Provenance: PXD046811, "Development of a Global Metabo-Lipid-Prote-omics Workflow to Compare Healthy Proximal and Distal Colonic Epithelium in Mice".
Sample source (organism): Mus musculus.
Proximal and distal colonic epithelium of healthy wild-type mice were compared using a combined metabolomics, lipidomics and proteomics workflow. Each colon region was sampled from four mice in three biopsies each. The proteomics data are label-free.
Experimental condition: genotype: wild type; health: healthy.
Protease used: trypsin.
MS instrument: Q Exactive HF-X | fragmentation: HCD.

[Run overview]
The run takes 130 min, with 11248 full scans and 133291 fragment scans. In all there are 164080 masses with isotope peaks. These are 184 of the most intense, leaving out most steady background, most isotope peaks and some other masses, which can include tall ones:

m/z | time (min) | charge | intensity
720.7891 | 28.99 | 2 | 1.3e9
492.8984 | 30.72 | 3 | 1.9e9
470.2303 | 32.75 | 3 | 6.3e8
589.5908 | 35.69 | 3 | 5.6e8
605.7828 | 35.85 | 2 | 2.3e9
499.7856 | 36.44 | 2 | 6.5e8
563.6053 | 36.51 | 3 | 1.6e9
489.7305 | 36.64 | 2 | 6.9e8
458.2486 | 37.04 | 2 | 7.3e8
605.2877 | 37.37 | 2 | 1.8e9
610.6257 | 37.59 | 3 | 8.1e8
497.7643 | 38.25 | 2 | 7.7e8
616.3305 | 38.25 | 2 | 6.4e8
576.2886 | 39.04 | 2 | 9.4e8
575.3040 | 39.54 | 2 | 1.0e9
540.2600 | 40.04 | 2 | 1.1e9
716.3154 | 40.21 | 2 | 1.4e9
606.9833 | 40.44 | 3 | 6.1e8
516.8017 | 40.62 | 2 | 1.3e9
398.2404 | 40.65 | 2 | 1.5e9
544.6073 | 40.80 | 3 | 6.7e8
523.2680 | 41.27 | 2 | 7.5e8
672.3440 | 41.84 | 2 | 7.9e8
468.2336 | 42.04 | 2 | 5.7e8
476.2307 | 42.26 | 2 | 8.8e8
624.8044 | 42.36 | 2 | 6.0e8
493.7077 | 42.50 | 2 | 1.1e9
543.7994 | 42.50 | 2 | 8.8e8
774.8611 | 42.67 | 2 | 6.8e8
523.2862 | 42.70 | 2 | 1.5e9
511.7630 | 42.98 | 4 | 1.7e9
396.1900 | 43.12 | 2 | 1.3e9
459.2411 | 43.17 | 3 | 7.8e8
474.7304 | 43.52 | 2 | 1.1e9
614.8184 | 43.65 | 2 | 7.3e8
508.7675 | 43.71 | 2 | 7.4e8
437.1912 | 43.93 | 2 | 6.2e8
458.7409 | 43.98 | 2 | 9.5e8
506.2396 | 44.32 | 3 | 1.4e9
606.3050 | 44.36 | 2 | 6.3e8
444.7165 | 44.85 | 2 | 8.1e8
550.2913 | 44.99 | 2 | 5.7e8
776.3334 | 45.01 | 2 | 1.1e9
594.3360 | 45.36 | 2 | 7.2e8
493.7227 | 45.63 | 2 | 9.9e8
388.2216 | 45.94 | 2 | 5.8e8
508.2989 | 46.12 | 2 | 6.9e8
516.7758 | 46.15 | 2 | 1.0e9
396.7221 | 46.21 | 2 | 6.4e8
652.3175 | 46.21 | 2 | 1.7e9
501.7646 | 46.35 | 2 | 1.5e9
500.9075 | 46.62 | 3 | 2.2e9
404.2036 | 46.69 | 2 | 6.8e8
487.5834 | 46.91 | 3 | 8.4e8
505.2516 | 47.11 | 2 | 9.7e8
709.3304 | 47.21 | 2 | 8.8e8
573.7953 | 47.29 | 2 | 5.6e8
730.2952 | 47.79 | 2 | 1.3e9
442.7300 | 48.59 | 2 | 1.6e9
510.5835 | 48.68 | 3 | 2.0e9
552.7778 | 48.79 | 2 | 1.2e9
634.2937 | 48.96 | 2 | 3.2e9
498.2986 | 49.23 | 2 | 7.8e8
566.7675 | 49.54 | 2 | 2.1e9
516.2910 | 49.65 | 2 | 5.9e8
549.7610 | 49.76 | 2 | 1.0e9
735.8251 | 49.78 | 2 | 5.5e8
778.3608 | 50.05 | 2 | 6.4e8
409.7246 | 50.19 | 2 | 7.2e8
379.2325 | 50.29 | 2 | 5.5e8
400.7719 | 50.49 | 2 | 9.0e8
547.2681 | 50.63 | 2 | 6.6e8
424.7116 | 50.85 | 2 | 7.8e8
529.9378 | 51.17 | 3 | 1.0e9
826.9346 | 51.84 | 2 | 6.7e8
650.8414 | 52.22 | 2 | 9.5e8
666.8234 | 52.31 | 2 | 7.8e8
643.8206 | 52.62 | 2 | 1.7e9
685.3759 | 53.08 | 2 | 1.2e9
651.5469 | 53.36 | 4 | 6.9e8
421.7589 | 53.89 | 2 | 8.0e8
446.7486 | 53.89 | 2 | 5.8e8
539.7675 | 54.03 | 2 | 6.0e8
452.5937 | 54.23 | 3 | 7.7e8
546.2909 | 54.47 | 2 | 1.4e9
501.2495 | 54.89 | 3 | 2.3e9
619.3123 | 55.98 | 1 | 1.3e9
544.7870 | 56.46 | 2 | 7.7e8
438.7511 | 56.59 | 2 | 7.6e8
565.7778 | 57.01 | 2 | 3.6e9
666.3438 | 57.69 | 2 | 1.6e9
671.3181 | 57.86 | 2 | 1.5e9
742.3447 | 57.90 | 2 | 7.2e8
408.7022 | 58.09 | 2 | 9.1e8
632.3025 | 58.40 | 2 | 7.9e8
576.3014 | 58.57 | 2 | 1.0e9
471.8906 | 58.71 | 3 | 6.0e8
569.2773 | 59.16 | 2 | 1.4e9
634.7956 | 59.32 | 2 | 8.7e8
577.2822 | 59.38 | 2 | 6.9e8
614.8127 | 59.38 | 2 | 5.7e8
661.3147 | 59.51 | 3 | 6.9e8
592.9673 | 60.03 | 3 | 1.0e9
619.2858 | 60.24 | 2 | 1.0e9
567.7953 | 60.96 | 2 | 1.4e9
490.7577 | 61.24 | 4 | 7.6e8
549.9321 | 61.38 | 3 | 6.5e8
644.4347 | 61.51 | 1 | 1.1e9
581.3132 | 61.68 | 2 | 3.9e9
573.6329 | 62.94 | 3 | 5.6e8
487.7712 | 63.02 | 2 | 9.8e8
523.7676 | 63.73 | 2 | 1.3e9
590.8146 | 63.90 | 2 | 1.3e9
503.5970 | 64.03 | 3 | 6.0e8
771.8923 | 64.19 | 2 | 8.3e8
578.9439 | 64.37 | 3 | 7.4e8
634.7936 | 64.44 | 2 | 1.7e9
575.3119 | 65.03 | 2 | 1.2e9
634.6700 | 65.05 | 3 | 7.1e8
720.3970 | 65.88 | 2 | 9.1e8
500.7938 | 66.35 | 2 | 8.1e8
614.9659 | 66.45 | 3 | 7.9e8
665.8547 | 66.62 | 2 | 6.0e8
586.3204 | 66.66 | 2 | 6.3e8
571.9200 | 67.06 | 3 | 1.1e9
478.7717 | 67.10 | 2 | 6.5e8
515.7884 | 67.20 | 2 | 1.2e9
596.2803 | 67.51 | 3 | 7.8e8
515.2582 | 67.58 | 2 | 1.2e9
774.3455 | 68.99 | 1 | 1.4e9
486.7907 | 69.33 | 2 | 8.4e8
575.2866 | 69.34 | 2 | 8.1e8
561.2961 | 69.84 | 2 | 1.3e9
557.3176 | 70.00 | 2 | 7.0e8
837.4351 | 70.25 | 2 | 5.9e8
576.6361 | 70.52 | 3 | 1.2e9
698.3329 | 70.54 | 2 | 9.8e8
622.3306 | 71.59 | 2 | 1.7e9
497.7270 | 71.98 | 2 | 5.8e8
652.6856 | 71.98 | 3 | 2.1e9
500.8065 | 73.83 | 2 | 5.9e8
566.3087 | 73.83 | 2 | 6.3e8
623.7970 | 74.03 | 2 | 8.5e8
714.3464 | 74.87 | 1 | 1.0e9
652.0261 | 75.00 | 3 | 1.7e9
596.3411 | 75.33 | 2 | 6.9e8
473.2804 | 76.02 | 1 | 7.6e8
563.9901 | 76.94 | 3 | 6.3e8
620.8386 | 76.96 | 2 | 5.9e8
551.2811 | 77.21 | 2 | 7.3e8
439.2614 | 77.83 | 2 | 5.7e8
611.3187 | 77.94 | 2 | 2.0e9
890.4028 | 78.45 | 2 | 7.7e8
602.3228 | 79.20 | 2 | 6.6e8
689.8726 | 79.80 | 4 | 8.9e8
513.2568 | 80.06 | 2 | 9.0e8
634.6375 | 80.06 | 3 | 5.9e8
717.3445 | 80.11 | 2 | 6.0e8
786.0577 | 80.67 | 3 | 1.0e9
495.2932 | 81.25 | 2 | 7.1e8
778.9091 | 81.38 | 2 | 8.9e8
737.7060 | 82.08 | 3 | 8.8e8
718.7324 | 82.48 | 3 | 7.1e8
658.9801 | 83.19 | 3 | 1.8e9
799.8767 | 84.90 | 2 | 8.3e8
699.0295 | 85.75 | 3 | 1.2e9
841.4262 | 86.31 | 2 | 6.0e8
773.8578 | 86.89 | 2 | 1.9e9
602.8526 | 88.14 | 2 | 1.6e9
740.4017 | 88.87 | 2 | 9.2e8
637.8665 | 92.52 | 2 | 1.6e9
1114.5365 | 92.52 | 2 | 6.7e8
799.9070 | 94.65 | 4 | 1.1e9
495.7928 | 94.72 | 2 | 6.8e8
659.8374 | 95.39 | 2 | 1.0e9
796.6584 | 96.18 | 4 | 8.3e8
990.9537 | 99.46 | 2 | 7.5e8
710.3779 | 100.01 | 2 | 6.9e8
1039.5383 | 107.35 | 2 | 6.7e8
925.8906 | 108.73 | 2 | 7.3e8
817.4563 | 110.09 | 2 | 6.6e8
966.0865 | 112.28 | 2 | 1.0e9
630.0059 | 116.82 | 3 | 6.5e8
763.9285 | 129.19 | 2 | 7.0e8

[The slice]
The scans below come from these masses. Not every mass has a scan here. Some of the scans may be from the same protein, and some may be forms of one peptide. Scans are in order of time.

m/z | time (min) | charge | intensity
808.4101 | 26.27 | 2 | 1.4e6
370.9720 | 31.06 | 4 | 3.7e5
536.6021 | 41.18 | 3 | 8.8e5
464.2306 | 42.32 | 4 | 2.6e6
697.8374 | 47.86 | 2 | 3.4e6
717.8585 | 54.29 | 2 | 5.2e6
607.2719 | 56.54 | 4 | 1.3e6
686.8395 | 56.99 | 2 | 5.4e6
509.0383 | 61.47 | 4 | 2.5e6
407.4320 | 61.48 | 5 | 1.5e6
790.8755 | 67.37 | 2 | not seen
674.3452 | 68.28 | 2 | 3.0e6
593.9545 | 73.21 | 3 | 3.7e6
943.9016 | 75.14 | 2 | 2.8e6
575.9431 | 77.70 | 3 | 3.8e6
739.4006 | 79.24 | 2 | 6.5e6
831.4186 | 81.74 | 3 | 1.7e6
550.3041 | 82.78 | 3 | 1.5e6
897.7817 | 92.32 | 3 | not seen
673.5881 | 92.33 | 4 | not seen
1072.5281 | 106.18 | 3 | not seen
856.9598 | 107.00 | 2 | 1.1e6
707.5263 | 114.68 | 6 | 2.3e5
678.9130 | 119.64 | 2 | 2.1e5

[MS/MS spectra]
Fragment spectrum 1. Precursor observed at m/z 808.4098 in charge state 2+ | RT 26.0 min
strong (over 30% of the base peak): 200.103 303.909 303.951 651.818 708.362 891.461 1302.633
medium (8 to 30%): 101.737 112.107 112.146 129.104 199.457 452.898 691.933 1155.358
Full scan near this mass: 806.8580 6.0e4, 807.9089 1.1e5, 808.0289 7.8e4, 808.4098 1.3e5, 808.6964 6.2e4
Best candidate: no confident match

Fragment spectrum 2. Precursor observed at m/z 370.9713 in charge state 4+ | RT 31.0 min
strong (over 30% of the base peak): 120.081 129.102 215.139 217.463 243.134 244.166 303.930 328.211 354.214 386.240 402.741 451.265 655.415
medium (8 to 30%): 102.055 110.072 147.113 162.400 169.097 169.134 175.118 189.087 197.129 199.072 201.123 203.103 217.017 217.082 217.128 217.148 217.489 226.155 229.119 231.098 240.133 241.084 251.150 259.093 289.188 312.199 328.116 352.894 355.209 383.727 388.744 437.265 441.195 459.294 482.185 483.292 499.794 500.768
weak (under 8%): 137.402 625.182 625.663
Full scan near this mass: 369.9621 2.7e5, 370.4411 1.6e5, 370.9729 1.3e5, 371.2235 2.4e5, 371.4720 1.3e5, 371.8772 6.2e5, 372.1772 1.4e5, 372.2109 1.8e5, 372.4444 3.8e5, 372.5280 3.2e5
Best candidate: RPEKPVPPPPPAAK
Certainty: very high, 99%
From: CD2-associated protein (Cd2ap, Q9JLQ0)
Peak identities: 354.21 (b6^2+) | 402.74 (b7^2+) | 451.27 (b8^2+) | 129.10 (y1-H2O) | 386.24 (y4) | 483.29 (y5) | 102.06 (immonium E) | 147.11 (y1) | 201.12 (y2-NH3) | 437.27 (y9^2+) | 499.79 (b9^2+) | 240.13 (internal-PAA) | 289.19 (y3) | 355.21 (a3)

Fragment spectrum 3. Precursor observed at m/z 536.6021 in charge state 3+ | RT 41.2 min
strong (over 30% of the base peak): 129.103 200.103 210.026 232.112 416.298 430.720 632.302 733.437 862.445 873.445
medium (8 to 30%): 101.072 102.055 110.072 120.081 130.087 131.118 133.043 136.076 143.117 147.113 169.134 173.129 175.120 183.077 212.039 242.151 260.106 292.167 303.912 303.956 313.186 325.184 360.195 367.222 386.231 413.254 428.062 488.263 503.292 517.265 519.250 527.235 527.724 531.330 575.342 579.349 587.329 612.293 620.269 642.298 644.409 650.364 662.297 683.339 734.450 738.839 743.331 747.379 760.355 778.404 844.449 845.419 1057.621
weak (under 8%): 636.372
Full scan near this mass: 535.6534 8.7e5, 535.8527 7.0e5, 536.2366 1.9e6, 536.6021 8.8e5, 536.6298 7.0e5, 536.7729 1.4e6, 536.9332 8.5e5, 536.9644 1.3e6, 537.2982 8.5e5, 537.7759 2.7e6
Best candidate: GRGAANDSTQFTVAGR
Certainty: high, 90%
From: Supervillin (Svil, Q8K4L3)
Peak identities: 862.45 (y8-NH3) | 650.36 (y6) | 101.07 (immonium Q) | 175.12 (y1) | 503.29 (y5) | 120.08 (immonium F) | 642.30 (b7)
Probable second peptide in the scan: AQLQDLNDR, charge 2, m/z 536.77; its peaks: 200.10 (b2) | 313.19 (b3) | 632.30 (y5) | 760.36 (y6) | 873.45 (y7)

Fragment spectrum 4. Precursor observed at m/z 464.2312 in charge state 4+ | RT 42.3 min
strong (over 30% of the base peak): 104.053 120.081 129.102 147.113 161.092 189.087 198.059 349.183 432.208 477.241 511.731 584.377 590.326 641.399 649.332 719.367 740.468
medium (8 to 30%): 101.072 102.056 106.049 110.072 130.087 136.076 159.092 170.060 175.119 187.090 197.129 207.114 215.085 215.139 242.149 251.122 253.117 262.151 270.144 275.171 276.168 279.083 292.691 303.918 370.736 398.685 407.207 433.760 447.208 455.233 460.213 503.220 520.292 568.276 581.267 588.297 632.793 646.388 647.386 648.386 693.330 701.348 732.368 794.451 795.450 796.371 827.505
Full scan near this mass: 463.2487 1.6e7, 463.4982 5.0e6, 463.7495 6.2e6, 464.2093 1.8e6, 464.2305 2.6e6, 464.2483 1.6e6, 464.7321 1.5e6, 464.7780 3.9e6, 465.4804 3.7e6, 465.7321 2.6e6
Best candidate: HKDEAPSQELELQSSR
Certainty: very high, 99%
From: Supervillin (Svil, Q8K4L3)
Peak identities: 511.73 (b9^2+) | 477.24 (y4) | 349.18 (y3) | 590.33 (y5) | 719.37 (y6) | 102.06 (immonium E) | 110.07 (immonium H) | 175.12 (y1) | 447.21 (b8^2+) | 568.28 (b10^2+) | 101.07 (immonium Q) | 503.22 (b9-NH3^2+) | 460.21 (y4-NH3) | 632.79 (b11^2+) | 581.27 (b5) | 262.15 (y2)
Probable second peptide in the scan: MM[Oxidation]EIMTR, charge 2, m/z 464.21; its peaks: 276.17 (y2) | 279.08 (b2) | 407.21 (y3) | 520.29 (y4) | 649.33 (y5) | 796.37 (y6)

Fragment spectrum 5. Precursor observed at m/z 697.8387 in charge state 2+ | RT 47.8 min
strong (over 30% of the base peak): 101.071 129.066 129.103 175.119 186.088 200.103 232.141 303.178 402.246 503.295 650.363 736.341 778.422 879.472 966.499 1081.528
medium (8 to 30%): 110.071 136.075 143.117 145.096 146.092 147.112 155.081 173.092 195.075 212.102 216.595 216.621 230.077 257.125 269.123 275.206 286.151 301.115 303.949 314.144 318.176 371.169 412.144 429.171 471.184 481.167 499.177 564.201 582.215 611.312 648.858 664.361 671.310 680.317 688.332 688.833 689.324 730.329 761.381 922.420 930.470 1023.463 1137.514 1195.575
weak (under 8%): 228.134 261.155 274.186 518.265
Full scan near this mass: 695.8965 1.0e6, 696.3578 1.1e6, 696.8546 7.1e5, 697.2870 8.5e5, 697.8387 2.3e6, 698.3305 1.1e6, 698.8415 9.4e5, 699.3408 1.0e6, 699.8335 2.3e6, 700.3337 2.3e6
Against scan 3, this peptide measures about 213.12 Da lighter. The peaks in common include scan 3's y1, y5 and y6. Shifted by that mass: that scan's b7 to 429.17 (b5 here).
Best candidate: GAANDSTQFTVAGR
Certainty: very high, 99%
From: Supervillin (Svil, Q8K4L3)
Peak identities: 303.18 (y3) | 966.50 (y9) | 650.36 (y6) | 879.47 (y8) | 778.42 (y7) | 503.30 (y5) | 1081.53 (y10) | 232.14 (y2) | 101.07 (a2) | 129.07 (b2) | 402.25 (y4) | 200.10 (b3) | 175.12 (y1) | 186.09 (internal-AN) | 1195.58 (y11) | 257.13 (internal-AAN) | 301.12 (internal-AND) | 412.14 (b5-NH3) | 429.17 (b5) | 688.83 (p-H2O^2+) | 230.08 (internal-ND) | 689.32 (p-NH3^2+) | 499.18 (b6-NH3) | 314.14 (b4) | 286.15 (y3-NH3) | 228.13 (internal-VAG)

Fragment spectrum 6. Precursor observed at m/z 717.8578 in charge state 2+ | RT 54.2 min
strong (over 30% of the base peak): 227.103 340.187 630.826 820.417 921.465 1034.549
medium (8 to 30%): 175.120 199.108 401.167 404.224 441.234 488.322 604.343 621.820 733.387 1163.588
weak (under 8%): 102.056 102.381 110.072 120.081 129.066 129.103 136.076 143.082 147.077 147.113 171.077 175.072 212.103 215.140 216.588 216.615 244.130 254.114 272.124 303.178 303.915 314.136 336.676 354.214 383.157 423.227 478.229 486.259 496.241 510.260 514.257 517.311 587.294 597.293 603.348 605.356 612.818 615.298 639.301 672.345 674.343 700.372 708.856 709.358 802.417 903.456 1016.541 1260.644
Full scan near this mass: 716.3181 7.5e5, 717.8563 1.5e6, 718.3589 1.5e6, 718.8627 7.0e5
Best candidate: SSPELTSESLTQR
Certainty: very high, 99%
From: Supervillin (Svil, Q8K4L3)
Peak identities: 630.83 (y11^2+) | 921.47 (y8) | 227.10 (internal-PE) | 820.42 (y7) | 1034.55 (y9) | 340.19 (internal-PEL) | 604.34 (y5) | 621.82 (y11-H2O^2+) | 199.11 (internal-PE-CO) | 733.39 (y6) | 175.12 (y1) | 401.17 (b4) | 1163.59 (y10) | 404.22 (y3) | 441.23 (internal-PELT) | 517.31 (y4) | 147.08 (a2) | 175.07 (b2) | 1260.64 (y11) | 514.26 (b5) | 303.18 (y2) | 496.24 (b5-H2O) | 254.11 (b3-H2O) | 486.26 (a5) | 709.36 (p-H2O^2+ 13C) | 708.86 (p-H2O^2+) | 244.13 (a3) | 383.16 (b4-H2O) | 903.46 (y8-H2O) | 314.14 (internal-SPE) | 597.29 (b6-H2O) | 102.06 (immonium E) | 674.34 (y12^2+) | 1016.54 (y9-H2O) | 215.14 (internal-LT) | 615.30 (b6) | 272.12 (b3)

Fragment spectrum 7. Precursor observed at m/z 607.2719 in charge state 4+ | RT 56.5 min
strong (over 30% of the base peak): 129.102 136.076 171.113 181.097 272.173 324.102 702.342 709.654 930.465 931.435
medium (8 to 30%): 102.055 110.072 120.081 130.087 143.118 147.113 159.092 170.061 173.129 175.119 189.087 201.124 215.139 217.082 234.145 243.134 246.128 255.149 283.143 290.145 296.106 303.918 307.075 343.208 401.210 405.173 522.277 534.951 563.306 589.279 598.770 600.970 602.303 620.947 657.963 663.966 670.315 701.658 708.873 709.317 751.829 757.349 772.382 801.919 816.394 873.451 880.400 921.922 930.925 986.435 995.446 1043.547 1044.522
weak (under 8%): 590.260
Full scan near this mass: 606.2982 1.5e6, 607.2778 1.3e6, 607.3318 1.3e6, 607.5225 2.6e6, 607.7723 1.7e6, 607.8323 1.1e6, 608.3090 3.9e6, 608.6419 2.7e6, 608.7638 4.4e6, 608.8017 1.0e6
Best candidate: YC[Carbamidomethyl]IETSGIHSSGSMDTHSLESK
Certainty: high, 90%
From: Supervillin (Svil, Q8K4L3)
Peak identities: 136.08 (immonium Y) | 129.10 (y1-H2O) | 324.10 (b2) | 147.11 (y1) | 234.15 (y2) | 930.93 (y18^2+) | 110.07 (immonium H) | 751.83 (y14^2+) | 401.21 (y7^2+) | 995.45 (y19^2+) | 921.92 (y18-H2O^2+) | 563.31 (y5) | 102.06 (immonium E) | 880.40 (y17^2+) | 986.44 (y19-H2O^2+) | 663.97 (y19^3+) | 620.95 (y18^3+) | 130.09 (y1-NH3) | 701.66 (y20^3+) | 296.11 (a2)

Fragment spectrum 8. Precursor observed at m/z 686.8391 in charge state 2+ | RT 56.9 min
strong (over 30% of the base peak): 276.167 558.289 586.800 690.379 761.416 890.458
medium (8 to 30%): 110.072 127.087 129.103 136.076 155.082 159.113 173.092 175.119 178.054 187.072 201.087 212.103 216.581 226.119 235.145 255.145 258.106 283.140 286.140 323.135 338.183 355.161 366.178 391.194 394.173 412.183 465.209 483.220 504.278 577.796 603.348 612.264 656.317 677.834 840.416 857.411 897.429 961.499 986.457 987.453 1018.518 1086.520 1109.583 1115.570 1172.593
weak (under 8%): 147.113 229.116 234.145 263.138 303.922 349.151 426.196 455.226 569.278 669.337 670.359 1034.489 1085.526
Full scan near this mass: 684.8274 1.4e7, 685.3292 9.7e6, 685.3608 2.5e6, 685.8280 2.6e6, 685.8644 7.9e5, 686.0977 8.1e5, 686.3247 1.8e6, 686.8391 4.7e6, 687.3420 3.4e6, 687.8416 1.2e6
Best candidate: AEGPGAEASVLDTR
Certainty: very high, 99%
From: Supervillin (Svil, Q8K4L3)
Peak identities: 276.17 (y2) | 558.29 (y11^2+) | 890.46 (y8) | 761.42 (y7) | 586.80 (y12^2+) | 690.38 (y6) | 1018.52 (y10) | 961.50 (y9) | 394.17 (b5-H2O) | 173.09 (a2) | 201.09 (b2) | 483.22 (b6) | 504.28 (y4) | 412.18 (b5) | 283.14 (internal-GPGA) | 187.07 (internal-EG) | 1172.59 (y12) | 155.08 (internal-GP) | 391.19 (y3) | 677.83 (p-H2O^2+) | 175.12 (y1) | 603.35 (y5) | 355.16 (b4) | 127.09 (internal-GP-CO) | 577.80 (y12-H2O^2+) | 258.11 (b3) | 1115.57 (y11) | 226.12 (internal-PGA) | 212.10 (internal-GPG) | 465.21 (b6-H2O) | 612.26 (b7) | 229.12 (internal-LD) | 426.20 (internal-PGAEA) | 455.23 (a6)

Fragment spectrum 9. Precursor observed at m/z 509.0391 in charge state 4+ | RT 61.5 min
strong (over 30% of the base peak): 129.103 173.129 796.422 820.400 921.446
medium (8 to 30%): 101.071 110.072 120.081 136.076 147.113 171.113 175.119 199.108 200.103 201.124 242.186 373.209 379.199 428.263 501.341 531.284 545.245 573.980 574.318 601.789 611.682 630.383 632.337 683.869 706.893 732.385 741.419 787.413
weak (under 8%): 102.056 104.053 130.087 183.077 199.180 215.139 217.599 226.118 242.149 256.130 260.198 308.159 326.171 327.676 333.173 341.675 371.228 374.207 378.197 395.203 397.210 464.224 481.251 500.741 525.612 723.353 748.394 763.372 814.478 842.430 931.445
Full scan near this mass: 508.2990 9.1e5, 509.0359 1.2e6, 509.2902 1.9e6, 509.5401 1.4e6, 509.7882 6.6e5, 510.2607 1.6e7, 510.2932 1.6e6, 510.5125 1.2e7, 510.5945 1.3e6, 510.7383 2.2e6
Best candidate: SILKPQAWRPLVEHSGSK
Certainty: high, 90%
From: Supervillin (Svil, Q8K4L3)
Peak identities: 129.10 (y1-H2O) | 173.13 (a2) | 796.42 (y14^2+) | 531.28 (y14^3+) | 201.12 (b2) | 147.11 (y1) | 110.07 (immonium H) | 574.32 (y15^3+ 13C) | 101.07 (immonium Q) | 573.98 (y15^3+) | 787.41 (y14-H2O^2+) | 683.87 (y12^2+) | 611.68 (y16^3+) | 378.20 (y4) | 130.09 (y1-NH3) | 102.06 (immonium E)

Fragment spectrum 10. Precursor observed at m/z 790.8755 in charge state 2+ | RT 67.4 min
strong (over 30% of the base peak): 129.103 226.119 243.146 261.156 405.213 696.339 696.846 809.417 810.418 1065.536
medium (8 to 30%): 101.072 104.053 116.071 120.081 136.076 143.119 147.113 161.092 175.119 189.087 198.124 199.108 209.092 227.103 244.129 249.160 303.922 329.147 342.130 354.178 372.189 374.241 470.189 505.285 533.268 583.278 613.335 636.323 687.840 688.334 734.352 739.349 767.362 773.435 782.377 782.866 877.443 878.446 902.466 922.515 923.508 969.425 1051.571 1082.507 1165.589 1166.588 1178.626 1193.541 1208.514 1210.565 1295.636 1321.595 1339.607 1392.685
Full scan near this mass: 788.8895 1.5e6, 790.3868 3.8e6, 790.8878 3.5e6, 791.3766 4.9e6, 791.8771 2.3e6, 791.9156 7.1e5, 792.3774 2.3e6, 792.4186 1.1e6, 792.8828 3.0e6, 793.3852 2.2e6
Best candidate: STPEDQ[Deamidated]ILYQTER
Certainty: high, 95%
From: Malectin (Mlec, Q6ZQI3)
Peak identities: 696.85 (y11^2+) | 696.34 (y5) | 809.42 (y6) | 405.21 (y3) | 1166.59 (y9) | 533.27 (y4) | 136.08 (immonium Y) | 1392.69 (y11) | 175.12 (y1) | 1051.57 (y8) | 688.33 (y11-NH3^2+) | 101.07 (immonium Q) | 189.09 (b2) | 1295.64 (y10) | 922.52 (y7) | 161.09 (a2) | 687.84 (y11-H2O^2+) | 782.38 (p-NH3^2+)

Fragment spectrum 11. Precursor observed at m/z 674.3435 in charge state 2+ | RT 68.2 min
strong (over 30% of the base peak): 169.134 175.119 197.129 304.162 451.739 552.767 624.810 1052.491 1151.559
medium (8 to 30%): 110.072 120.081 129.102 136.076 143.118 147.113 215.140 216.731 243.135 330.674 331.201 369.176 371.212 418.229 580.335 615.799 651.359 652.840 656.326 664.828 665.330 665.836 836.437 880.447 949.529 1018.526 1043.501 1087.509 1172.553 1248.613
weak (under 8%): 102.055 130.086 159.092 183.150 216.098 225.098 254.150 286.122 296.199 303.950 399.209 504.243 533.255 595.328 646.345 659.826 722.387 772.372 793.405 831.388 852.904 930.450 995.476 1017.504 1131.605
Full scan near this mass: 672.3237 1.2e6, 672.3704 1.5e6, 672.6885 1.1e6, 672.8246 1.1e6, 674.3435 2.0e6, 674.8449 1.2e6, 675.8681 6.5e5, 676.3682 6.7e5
Best candidate: VPVGDSFLDSPSK
Certainty: very high, 99%
From: Supervillin (Svil, Q8K4L3)
Peak identities: 624.81 (y12^2+) | 169.13 (a2) | 1052.49 (y10) | 197.13 (b2) | 1151.56 (y11) | 418.23 (y4) | 129.10 (y1-H2O) | 665.84 (p-NH3^2+) | 665.33 (p-H2O^2+) | 331.20 (y3) | 147.11 (y1) | 369.18 (internal-PVGD) | 880.45 (y8) | 1248.61 (y12) | 615.80 (y12-H2O^2+) | 120.08 (immonium F) | 995.48 (y9) | 296.20 (b3) | 646.35 (y6) | 254.15 (internal-PVG) | 1017.50 (b10) | 793.41 (y7) | 533.26 (y5) | 930.45 (b9) | 130.09 (y1-NH3)
Probable second peptide in the scan: MGPLINAPHLER, charge 2, m/z 674.37; its peaks: 175.12 (y1) | 286.12 (b3) | 304.16 (y2) | 399.21 (b4) | 651.36 (y5) | 836.44 (y7) | 949.53 (y8)

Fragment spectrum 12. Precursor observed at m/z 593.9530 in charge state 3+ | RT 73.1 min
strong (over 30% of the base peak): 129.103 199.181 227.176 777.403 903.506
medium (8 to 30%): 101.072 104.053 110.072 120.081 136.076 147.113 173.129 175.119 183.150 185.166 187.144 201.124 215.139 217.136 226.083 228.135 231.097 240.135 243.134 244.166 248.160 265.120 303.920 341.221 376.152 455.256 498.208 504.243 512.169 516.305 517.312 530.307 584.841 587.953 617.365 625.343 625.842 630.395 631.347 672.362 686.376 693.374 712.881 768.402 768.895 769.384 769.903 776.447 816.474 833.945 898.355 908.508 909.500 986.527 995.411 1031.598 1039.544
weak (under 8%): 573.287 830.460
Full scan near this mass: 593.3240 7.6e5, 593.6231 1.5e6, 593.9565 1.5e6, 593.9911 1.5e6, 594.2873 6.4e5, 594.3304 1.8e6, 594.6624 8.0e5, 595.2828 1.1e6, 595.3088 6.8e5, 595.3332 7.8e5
Best candidate: LTDDKLVPDDDYWGK
Certainty: high, 90%
From: Supervillin (Svil, Q8K4L3)
Peak identities: 129.10 (y1-H2O) | 136.08 (immonium Y) | 995.41 (y8) | 498.21 (y8^2+) | 215.14 (b2) | 147.11 (y1) | 187.14 (a2) | 686.38 (b6) | 587.95 (p-H2O^3+) | 898.36 (y7) | 573.29 (b5)

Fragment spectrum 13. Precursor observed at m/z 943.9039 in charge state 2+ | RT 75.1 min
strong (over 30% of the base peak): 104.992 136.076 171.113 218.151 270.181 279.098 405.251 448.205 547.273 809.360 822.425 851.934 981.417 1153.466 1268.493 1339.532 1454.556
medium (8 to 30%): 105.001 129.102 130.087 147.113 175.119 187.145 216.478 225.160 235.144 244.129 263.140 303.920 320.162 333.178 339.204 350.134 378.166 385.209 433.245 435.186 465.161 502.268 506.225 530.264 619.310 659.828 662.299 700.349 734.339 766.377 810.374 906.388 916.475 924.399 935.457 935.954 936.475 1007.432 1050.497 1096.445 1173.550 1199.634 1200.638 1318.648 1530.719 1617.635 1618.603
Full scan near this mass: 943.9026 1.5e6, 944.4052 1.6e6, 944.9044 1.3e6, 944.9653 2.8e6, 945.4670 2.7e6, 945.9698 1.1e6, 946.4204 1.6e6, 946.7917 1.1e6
Best candidate: LGVYDADGDGDFDVDDAK
Certainty: very high, 99%
From: Aspartyl/asparaginyl beta-hydroxylase (Asph, Q8BSY0)
Peak identities: 270.18 (b3) | 1153.47 (y11) | 136.08 (immonium Y) | 1268.49 (y12) | 981.42 (y9) | 1339.53 (y13) | 1454.56 (y14) | 448.21 (y4) | 547.27 (y5) | 218.15 (y2) | 171.11 (b2) | 279.10 (internal-YD) | 405.25 (a4) | 129.10 (y1-H2O) | 333.18 (y3) | 662.30 (y6) | 1096.45 (y10) | 465.16 (internal-YDAD) | 530.26 (b5-H2O) | 1617.64 (y15) | 147.11 (y1) | 378.17 (internal-VYD) | 350.13 (internal-YDA) | 235.14 (internal-VY-CO) | 619.31 (b6) | 924.40 (y8) | 734.34 (b7) | 320.16 (internal-GVY) | 433.25 (b4) | 435.19 (internal-GVYD) | 263.14 (internal-VY) | 906.39 (b9) | 130.09 (y1-NH3)

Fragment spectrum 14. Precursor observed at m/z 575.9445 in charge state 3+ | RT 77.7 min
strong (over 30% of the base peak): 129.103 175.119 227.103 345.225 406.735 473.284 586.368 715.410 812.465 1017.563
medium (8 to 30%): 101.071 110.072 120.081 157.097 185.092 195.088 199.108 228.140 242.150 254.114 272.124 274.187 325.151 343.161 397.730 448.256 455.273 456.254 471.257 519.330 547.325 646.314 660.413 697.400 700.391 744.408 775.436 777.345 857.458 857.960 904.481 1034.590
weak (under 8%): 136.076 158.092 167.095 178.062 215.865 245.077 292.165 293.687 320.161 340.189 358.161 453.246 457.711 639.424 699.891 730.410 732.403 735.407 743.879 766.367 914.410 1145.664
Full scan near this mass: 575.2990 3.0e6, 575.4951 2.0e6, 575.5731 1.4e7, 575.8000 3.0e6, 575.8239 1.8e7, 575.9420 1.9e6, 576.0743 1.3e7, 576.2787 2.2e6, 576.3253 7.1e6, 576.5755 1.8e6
Best candidate: GHNVGSLFHMADDLGR
Certainty: high, 90%
From: Dystrophin Dp71b (Dmd, A0A023ZT56)
Peak identities: 345.23 (y3) | 175.12 (y1) | 195.09 (b2) | 110.07 (immonium H) | 120.08 (immonium F) | 777.35 (y7) | 646.31 (y6) | 766.37 (y14^2+) | 457.71 (y8^2+) | 914.41 (y8) | 158.09 (y1-NH3) | 167.10 (a2)
Probable second peptide in the scan: KYGVVLDEIKPSSAPELQAVR, charge 4, m/z 575.57; its peaks: 274.19 (y2) | 292.17 (b2) | 448.26 (b4) | 473.28 (y4) | 547.33 (b5) | 586.37 (y5) | 715.41 (y6) | 775.44 (b7) | 812.47 (y7) | 904.48 (b8) | 1017.56 (b9)

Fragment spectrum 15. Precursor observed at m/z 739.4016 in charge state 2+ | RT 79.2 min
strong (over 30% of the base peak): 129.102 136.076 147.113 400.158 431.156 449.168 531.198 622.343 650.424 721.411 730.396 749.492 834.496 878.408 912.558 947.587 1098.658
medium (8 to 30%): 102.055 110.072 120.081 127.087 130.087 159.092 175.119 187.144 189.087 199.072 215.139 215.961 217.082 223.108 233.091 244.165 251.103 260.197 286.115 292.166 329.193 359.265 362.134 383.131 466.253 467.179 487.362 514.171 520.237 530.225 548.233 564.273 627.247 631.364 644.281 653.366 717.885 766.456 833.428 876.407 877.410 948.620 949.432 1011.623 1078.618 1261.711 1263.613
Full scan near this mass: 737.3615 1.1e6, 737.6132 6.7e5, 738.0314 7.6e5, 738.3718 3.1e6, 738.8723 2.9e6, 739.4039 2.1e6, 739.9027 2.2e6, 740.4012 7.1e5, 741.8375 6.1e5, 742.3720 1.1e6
Best candidate: ESYSVYVYKVLK
Certainty: very high, 99%
From: Histone H2B type 1-C/E/G (H2bc4, Q6ZWY9) (or a close relative)
Peak identities: 136.08 (immonium Y) | 912.56 (y7) | 129.10 (y1-H2O) | 147.11 (y1) | 449.17 (b4-H2O) | 1098.66 (y9) | 730.40 (p-H2O^2+) | 650.42 (y5) | 749.49 (y6) | 1011.62 (y8) | 362.13 (b3-H2O) | 217.08 (b2) | 260.20 (y2) | 199.07 (b2-H2O) | 631.36 (y10^2+) | 548.23 (b5-H2O) | 130.09 (y1-NH3) | 223.11 (internal-SY-CO) | 487.36 (y4) | 292.17 (internal-YK) | 359.27 (y3) | 251.10 (internal-SY) | 189.09 (a2) | 467.18 (b4) | 1261.71 (y10) | 233.09 (internal-SY-H2O) | 102.06 (a1)

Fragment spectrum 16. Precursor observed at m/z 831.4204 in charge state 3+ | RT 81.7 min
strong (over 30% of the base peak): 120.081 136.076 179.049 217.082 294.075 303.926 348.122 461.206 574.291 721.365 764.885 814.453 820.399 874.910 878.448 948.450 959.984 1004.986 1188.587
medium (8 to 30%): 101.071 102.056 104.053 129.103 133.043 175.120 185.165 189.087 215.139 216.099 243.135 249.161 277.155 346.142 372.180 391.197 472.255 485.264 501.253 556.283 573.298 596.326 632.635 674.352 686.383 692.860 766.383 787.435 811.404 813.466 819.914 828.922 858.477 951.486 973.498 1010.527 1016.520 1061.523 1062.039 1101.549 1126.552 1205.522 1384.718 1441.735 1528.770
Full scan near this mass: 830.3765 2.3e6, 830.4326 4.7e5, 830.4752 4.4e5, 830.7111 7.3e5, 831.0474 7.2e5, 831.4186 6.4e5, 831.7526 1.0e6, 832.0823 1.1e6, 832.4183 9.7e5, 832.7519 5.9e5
Best candidate: SEMLLYVQSGPVSQDATLTSHTK
Certainty: very high, 99%
From: Supervillin (Svil, Q8K4L3)
Peak identities: 217.08 (b2) | 348.12 (b3) | 461.21 (b4) | 1188.59 (y11) | 878.45 (y17^2+) | 820.40 (y16-NH3^2+) | 721.37 (y14^2+) | 764.89 (y15^2+) | 136.08 (immonium Y) | 959.98 (y18^2+) | 574.29 (b5) | 573.30 (y5) | 129.10 (y1-H2O) | 973.50 (y9) | 1016.52 (y19^2+) | 215.14 (internal-TL) | 189.09 (a2) | 828.92 (y16^2+) | 858.48 (y8) | 104.05 (immonium M) | 1441.74 (y14) | 556.28 (b5-H2O) | 472.26 (y4) | 819.91 (y16-H2O^2+) | 787.44 (y7) | 692.86 (y13^2+) | 1384.72 (y13) | 1528.77 (y15) | 277.16 (internal-LY) | 686.38 (y6) | 101.07 (immonium Q) | 249.16 (internal-LY-CO) | 391.20 (internal-YVQ) | 216.10 (internal-QS) | 1101.55 (y10) | 102.06 (immonium E)

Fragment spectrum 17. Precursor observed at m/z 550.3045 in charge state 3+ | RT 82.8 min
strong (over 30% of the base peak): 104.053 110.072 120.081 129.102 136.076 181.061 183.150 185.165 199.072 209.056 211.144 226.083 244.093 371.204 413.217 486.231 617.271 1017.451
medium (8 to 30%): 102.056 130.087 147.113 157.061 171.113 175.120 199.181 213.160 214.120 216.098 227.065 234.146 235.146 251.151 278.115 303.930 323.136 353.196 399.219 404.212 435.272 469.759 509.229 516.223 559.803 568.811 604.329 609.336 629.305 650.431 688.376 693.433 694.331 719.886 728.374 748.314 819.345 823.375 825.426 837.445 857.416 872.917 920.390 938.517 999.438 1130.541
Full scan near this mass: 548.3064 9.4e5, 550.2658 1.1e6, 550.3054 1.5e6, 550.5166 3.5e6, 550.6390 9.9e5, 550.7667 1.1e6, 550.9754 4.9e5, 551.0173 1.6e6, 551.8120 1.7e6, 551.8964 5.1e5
Best candidate: KESYSVYVYK[Carbamyl]VLK
Certainty: very low, 15%
Close rivals: K[Carbamyl]ESYSVYVYKVLK - very low, 15%
From: Histone H2B type 1-C/E/G (H2bc4, Q6ZWY9) (or a close relative), if the peptide is right
Peak identities under the best match: 136.08 (immonium Y) | 129.10 (y1-H2O) | 102.06 (immonium E) | 693.43 (y5) | 694.33 (b6) | 147.11 (y1) | 857.42 (b7) | 938.52 (y7-NH3) | 130.09 (y1-NH3)

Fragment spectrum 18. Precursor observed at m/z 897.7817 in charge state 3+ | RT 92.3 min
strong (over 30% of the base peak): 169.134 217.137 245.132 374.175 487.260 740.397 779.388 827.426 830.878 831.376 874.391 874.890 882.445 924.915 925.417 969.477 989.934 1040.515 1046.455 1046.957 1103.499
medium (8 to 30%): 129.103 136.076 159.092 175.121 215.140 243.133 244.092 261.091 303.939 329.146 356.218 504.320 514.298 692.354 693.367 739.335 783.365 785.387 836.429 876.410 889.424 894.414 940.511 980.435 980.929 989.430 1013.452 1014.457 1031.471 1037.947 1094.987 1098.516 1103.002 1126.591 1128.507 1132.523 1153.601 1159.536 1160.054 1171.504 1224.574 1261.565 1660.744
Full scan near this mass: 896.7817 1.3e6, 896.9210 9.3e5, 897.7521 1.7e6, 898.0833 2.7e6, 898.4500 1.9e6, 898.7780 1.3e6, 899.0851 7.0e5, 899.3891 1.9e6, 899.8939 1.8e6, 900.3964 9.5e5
Best candidate: DAPVLHIC[Carbamidomethyl]ESKAEDWLSPEPLER
Certainty: high, 90%
From: Supervillin (Svil, Q8K4L3)
Peak identities: 827.43 (y7) | 740.40 (y6) | 175.12 (y1) | 940.51 (y8) | 783.37 (b14^2+) | 1126.59 (y9) | 514.30 (y4) | 1224.57 (y10-NH3) | 159.09 (immonium W) | 876.41 (b15^2+) | 1098.52 (y18^2+) | 785.39 (y13^2+)
Probable second peptide in the scan: LMELLNETSPSSQETHDSPFC[Carbamidomethyl]LR, charge 3, m/z 897.75; its peaks: 245.13 (b2) | 374.18 (b3) | 487.26 (b4) | 692.35 (y5) | 779.39 (y6) | 894.41 (y7) | 1031.47 (y8) | 1132.52 (y9) | 1261.57 (y10) | 1660.74 (y14)

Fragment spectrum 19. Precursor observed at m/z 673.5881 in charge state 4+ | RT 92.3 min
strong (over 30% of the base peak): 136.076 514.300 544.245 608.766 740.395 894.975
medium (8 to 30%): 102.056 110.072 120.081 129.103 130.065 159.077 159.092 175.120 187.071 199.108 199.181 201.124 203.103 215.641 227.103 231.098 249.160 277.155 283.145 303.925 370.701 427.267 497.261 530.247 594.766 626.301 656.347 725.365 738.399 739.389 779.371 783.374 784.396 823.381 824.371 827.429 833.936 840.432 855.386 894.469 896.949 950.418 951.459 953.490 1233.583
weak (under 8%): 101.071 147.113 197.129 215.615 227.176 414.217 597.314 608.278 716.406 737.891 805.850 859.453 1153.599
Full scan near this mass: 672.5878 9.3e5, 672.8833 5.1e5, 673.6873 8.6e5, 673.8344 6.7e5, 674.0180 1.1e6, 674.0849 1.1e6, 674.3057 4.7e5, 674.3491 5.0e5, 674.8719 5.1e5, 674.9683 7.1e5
The same neutral mass as scan 18, at another charge and at about the same time. Recurring here: that scan's b14^2+, y1, y4, y6 and y7.
Best candidate: DAPVLHIC[Carbamidomethyl]ESKAEDWLSPEPLER
Certainty: high, 90%
From: Supervillin (Svil, Q8K4L3)
Peak identities: 740.40 (y6) | 544.25 (internal-EDWL) | 514.30 (y4) | 110.07 (immonium H) | 827.43 (y7) | 159.08 (a2) | 370.70 (y6^2+) | 175.12 (y1) | 159.09 (immonium W) | 783.37 (b14^2+) | 102.06 (immonium E) | 187.07 (b2) | 414.22 (y7^2+)
Probable second peptide in the scan: TEAEIAHIALETLEGHQR, charge 3, m/z 673.35; its peaks: 231.10 (b2) | 497.26 (y4) | 626.30 (y5) | 739.39 (y6) | 840.43 (y7) | 1153.60 (y10)

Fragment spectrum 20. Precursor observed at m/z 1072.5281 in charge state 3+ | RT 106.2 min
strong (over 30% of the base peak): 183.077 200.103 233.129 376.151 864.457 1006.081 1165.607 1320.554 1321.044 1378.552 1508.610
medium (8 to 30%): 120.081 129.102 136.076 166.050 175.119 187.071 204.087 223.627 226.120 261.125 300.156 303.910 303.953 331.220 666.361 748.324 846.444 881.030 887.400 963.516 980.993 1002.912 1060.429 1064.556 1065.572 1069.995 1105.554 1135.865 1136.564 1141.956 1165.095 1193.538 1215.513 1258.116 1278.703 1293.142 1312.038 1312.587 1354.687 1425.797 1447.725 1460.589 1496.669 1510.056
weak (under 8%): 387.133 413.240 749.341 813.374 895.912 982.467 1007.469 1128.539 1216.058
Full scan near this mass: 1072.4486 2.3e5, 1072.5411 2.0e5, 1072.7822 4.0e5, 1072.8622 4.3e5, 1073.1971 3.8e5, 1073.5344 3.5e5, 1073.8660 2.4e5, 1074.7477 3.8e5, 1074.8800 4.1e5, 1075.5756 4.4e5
Best candidate: EGLLSMANAGPNTN[Deamidated]GSQFFITTVPTPHLDGK
Certainty: moderate, 70%
Close rivals: EGLLSMANAGPN[Deamidated]TNGSQFFITTVPTPHLDGK - very low, 15%
From: Peptidyl-prolyl cis-trans isomerase D (Ppid, Q9CR16)
Peak identities under the best match: 864.46 (y8) | 1165.61 (y11) | 666.36 (y6) | 300.16 (b3) | 1064.56 (y10) | 120.08 (immonium F) | 963.52 (y9) | 1293.14 (y25^2+) | 1165.10 (y22^2+) | 846.44 (y8-H2O) | 1425.80 (y13) | 129.10 (y1-H2O) | 187.07 (b2) | 1136.56 (y21^2+) | 1278.70 (y12) | 226.12 (internal-AGP) | 413.24 (b4)

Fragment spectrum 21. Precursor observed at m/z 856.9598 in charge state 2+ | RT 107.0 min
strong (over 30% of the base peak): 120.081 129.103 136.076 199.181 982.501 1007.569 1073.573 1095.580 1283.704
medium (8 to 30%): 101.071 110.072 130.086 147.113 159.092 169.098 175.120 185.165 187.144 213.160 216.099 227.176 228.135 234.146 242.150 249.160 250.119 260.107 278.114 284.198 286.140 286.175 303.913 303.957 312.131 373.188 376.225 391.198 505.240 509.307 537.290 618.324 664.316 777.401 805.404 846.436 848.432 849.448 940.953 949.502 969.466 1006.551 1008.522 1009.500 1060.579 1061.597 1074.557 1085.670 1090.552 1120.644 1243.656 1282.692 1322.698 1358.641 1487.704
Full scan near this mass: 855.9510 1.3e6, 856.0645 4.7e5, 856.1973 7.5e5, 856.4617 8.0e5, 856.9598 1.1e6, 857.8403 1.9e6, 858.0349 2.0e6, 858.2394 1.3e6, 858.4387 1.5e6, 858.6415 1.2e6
Best candidate: NYLNILPGEFYITR
Certainty: high, 90%
From: FERRY endosomal RAB5 effector complex subunit 3 (Ferry3, Q91YN0)
Peak identities: 982.50 (y8) | 136.08 (immonium Y) | 120.08 (immonium F) | 1095.58 (y9) | 278.11 (b2) | 391.20 (b3) | 250.12 (a2) | 505.24 (b4) | 260.11 (b2-H2O) | 1322.70 (y11) | 848.43 (p-NH3^2+) | 175.12 (y1) | 618.32 (b5) | 373.19 (b3-H2O)

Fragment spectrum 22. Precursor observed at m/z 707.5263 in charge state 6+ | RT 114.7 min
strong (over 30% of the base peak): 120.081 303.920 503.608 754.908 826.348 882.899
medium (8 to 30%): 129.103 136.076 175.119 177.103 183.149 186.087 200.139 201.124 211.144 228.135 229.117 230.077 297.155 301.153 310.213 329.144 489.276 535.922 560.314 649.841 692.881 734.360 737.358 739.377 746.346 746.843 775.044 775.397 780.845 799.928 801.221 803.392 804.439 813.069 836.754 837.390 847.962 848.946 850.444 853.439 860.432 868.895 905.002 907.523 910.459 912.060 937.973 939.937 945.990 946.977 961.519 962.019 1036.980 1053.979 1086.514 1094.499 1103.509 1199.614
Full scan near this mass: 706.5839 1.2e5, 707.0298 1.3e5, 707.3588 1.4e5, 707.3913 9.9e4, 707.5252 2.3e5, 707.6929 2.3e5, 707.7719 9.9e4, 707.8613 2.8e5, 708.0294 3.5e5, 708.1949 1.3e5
Best candidate: EREYLQC[Carbamidomethyl]LHFDC[Carbamidomethyl]LLDGGVINLSVPIVLTATHEDKER
Certainty: high, 90%
From: Bifunctional 3'-phosphoadenosine 5'-phosphosulfate synthase 1 (Papss1, Q60967)
Peak identities: 754.91 (y13^2+) | 882.90 (b13^2+) | 503.61 (y13^3+) | 826.35 (b12^2+) | 120.08 (immonium F) | 201.12 (internal-LS) | 847.96 (y15^2+) | 136.08 (immonium Y) | 649.84 (y11^2+) | 1053.98 (b17^2+) | 228.14 (internal-IN) | 229.12 (internal-LD) | 183.15 (internal-PI-CO) | 1103.51 (b18^2+) | 962.02 (y17^2+ 13C) | 230.08 (internal-DGG) | 211.14 (internal-PI) | 746.84 (b11^2+ 13C) | 1094.50 (b18-H2O^2+) | 746.35 (b11^2+) | 200.14 (internal-IN-CO) | 329.14 (internal-DGGV) | 1086.51 (y9) | 804.44 (y14^2+) | 961.52 (y17^2+) | 310.21 (internal-VPI) | 175.12 (y1) | 1199.61 (y10)

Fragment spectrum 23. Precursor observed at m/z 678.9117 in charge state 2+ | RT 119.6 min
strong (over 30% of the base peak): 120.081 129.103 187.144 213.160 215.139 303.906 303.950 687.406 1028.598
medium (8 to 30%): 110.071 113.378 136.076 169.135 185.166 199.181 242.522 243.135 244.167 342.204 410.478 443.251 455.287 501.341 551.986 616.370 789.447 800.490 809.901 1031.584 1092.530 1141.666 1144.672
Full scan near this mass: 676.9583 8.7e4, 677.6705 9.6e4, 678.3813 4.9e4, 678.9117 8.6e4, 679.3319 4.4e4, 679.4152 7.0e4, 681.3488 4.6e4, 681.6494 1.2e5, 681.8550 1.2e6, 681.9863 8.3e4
Best candidate: IVLELFADIVPK
Certainty: high, 90%
From: Peptidyl-prolyl cis-trans isomerase D (Ppid, Q9CR16)
Peak identities: 213.16 (b2) | 120.08 (immonium F) | 129.10 (y1-H2O) | 185.17 (a2) | 789.45 (y7) | 1031.58 (y9) | 244.17 (y2) | 443.25 (y8-NH3^2+) | 455.29 (b4) | 1144.67 (y10) | 342.20 (internal-VLE)

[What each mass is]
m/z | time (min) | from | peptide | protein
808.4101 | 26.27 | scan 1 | unknown | -
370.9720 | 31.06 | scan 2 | RPEKPVPPPPPAAK | Cd2ap
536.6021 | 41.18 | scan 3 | GRGAANDSTQFTVAGR | Svil
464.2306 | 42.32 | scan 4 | HKDEAPSQELELQSSR | Svil
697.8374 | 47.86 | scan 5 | GAANDSTQFTVAGR | Svil
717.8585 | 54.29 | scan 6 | SSPELTSESLTQR | Svil
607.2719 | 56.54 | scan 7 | YC[Carbamidomethyl]IETSGIHSSGSMDTHSLESK | Svil
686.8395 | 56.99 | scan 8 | AEGPGAEASVLDTR | Svil
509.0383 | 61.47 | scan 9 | SILKPQAWRPLVEHSGSK | Svil
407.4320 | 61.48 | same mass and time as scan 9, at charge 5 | SILKPQAWRPLVEHSGSK | Svil
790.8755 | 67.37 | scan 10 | STPEDQ[Deamidated]ILYQTER | Mlec
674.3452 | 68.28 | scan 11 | VPVGDSFLDSPSK | Svil
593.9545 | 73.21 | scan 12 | LTDDKLVPDDDYWGK | Svil
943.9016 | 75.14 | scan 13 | LGVYDADGDGDFDVDDAK | Asph
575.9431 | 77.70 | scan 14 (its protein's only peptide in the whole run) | GHNVGSLFHMADDLGR | Dmd (rests on one peptide)
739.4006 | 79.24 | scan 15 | ESYSVYVYKVLK | H2bc4 (or a close relative)
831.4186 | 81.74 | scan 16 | SEMLLYVQSGPVSQDATLTSHTK | Svil
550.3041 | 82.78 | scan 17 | KESYSVYVYK[Carbamyl]VLK (only a guess) | H2bc4 (or a close relative), if the peptide is right
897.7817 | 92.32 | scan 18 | DAPVLHIC[Carbamidomethyl]ESKAEDWLSPEPLER | Svil
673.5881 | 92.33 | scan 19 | DAPVLHIC[Carbamidomethyl]ESKAEDWLSPEPLER | Svil
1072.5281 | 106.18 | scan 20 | EGLLSMANAGPNTN[Deamidated]GSQFFITTVPTPHLDGK (site uncertain) | Ppid
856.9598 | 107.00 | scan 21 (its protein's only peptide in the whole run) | NYLNILPGEFYITR | Ferry3 (rests on one peptide)
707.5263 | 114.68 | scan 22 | EREYLQC[Carbamidomethyl]LHFDC[Carbamidomethyl]LLDGGVINLSVPIVLTATHEDKER | Papss1
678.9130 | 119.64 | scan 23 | IVLELFADIVPK | Ppid

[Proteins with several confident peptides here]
- Scans 3, 4, 5, 6, 7, 8, 9, 11, 12, 16, 18 and 19: 11 peptides of Supervillin (Svil, Q8K4L3). These scans cover residues 75-96, 299-311, 396-418, 473-495, 523-552, 881-898, 1068-1080, 1158-1173 and 1524-1538 of its 2170 residues.
- Scans 20 and 23: 2 peptides of Peptidyl-prolyl cis-trans isomerase D (Ppid, Q9CR16). These scans cover residues 32-43 and 115-145 of its 370 residues.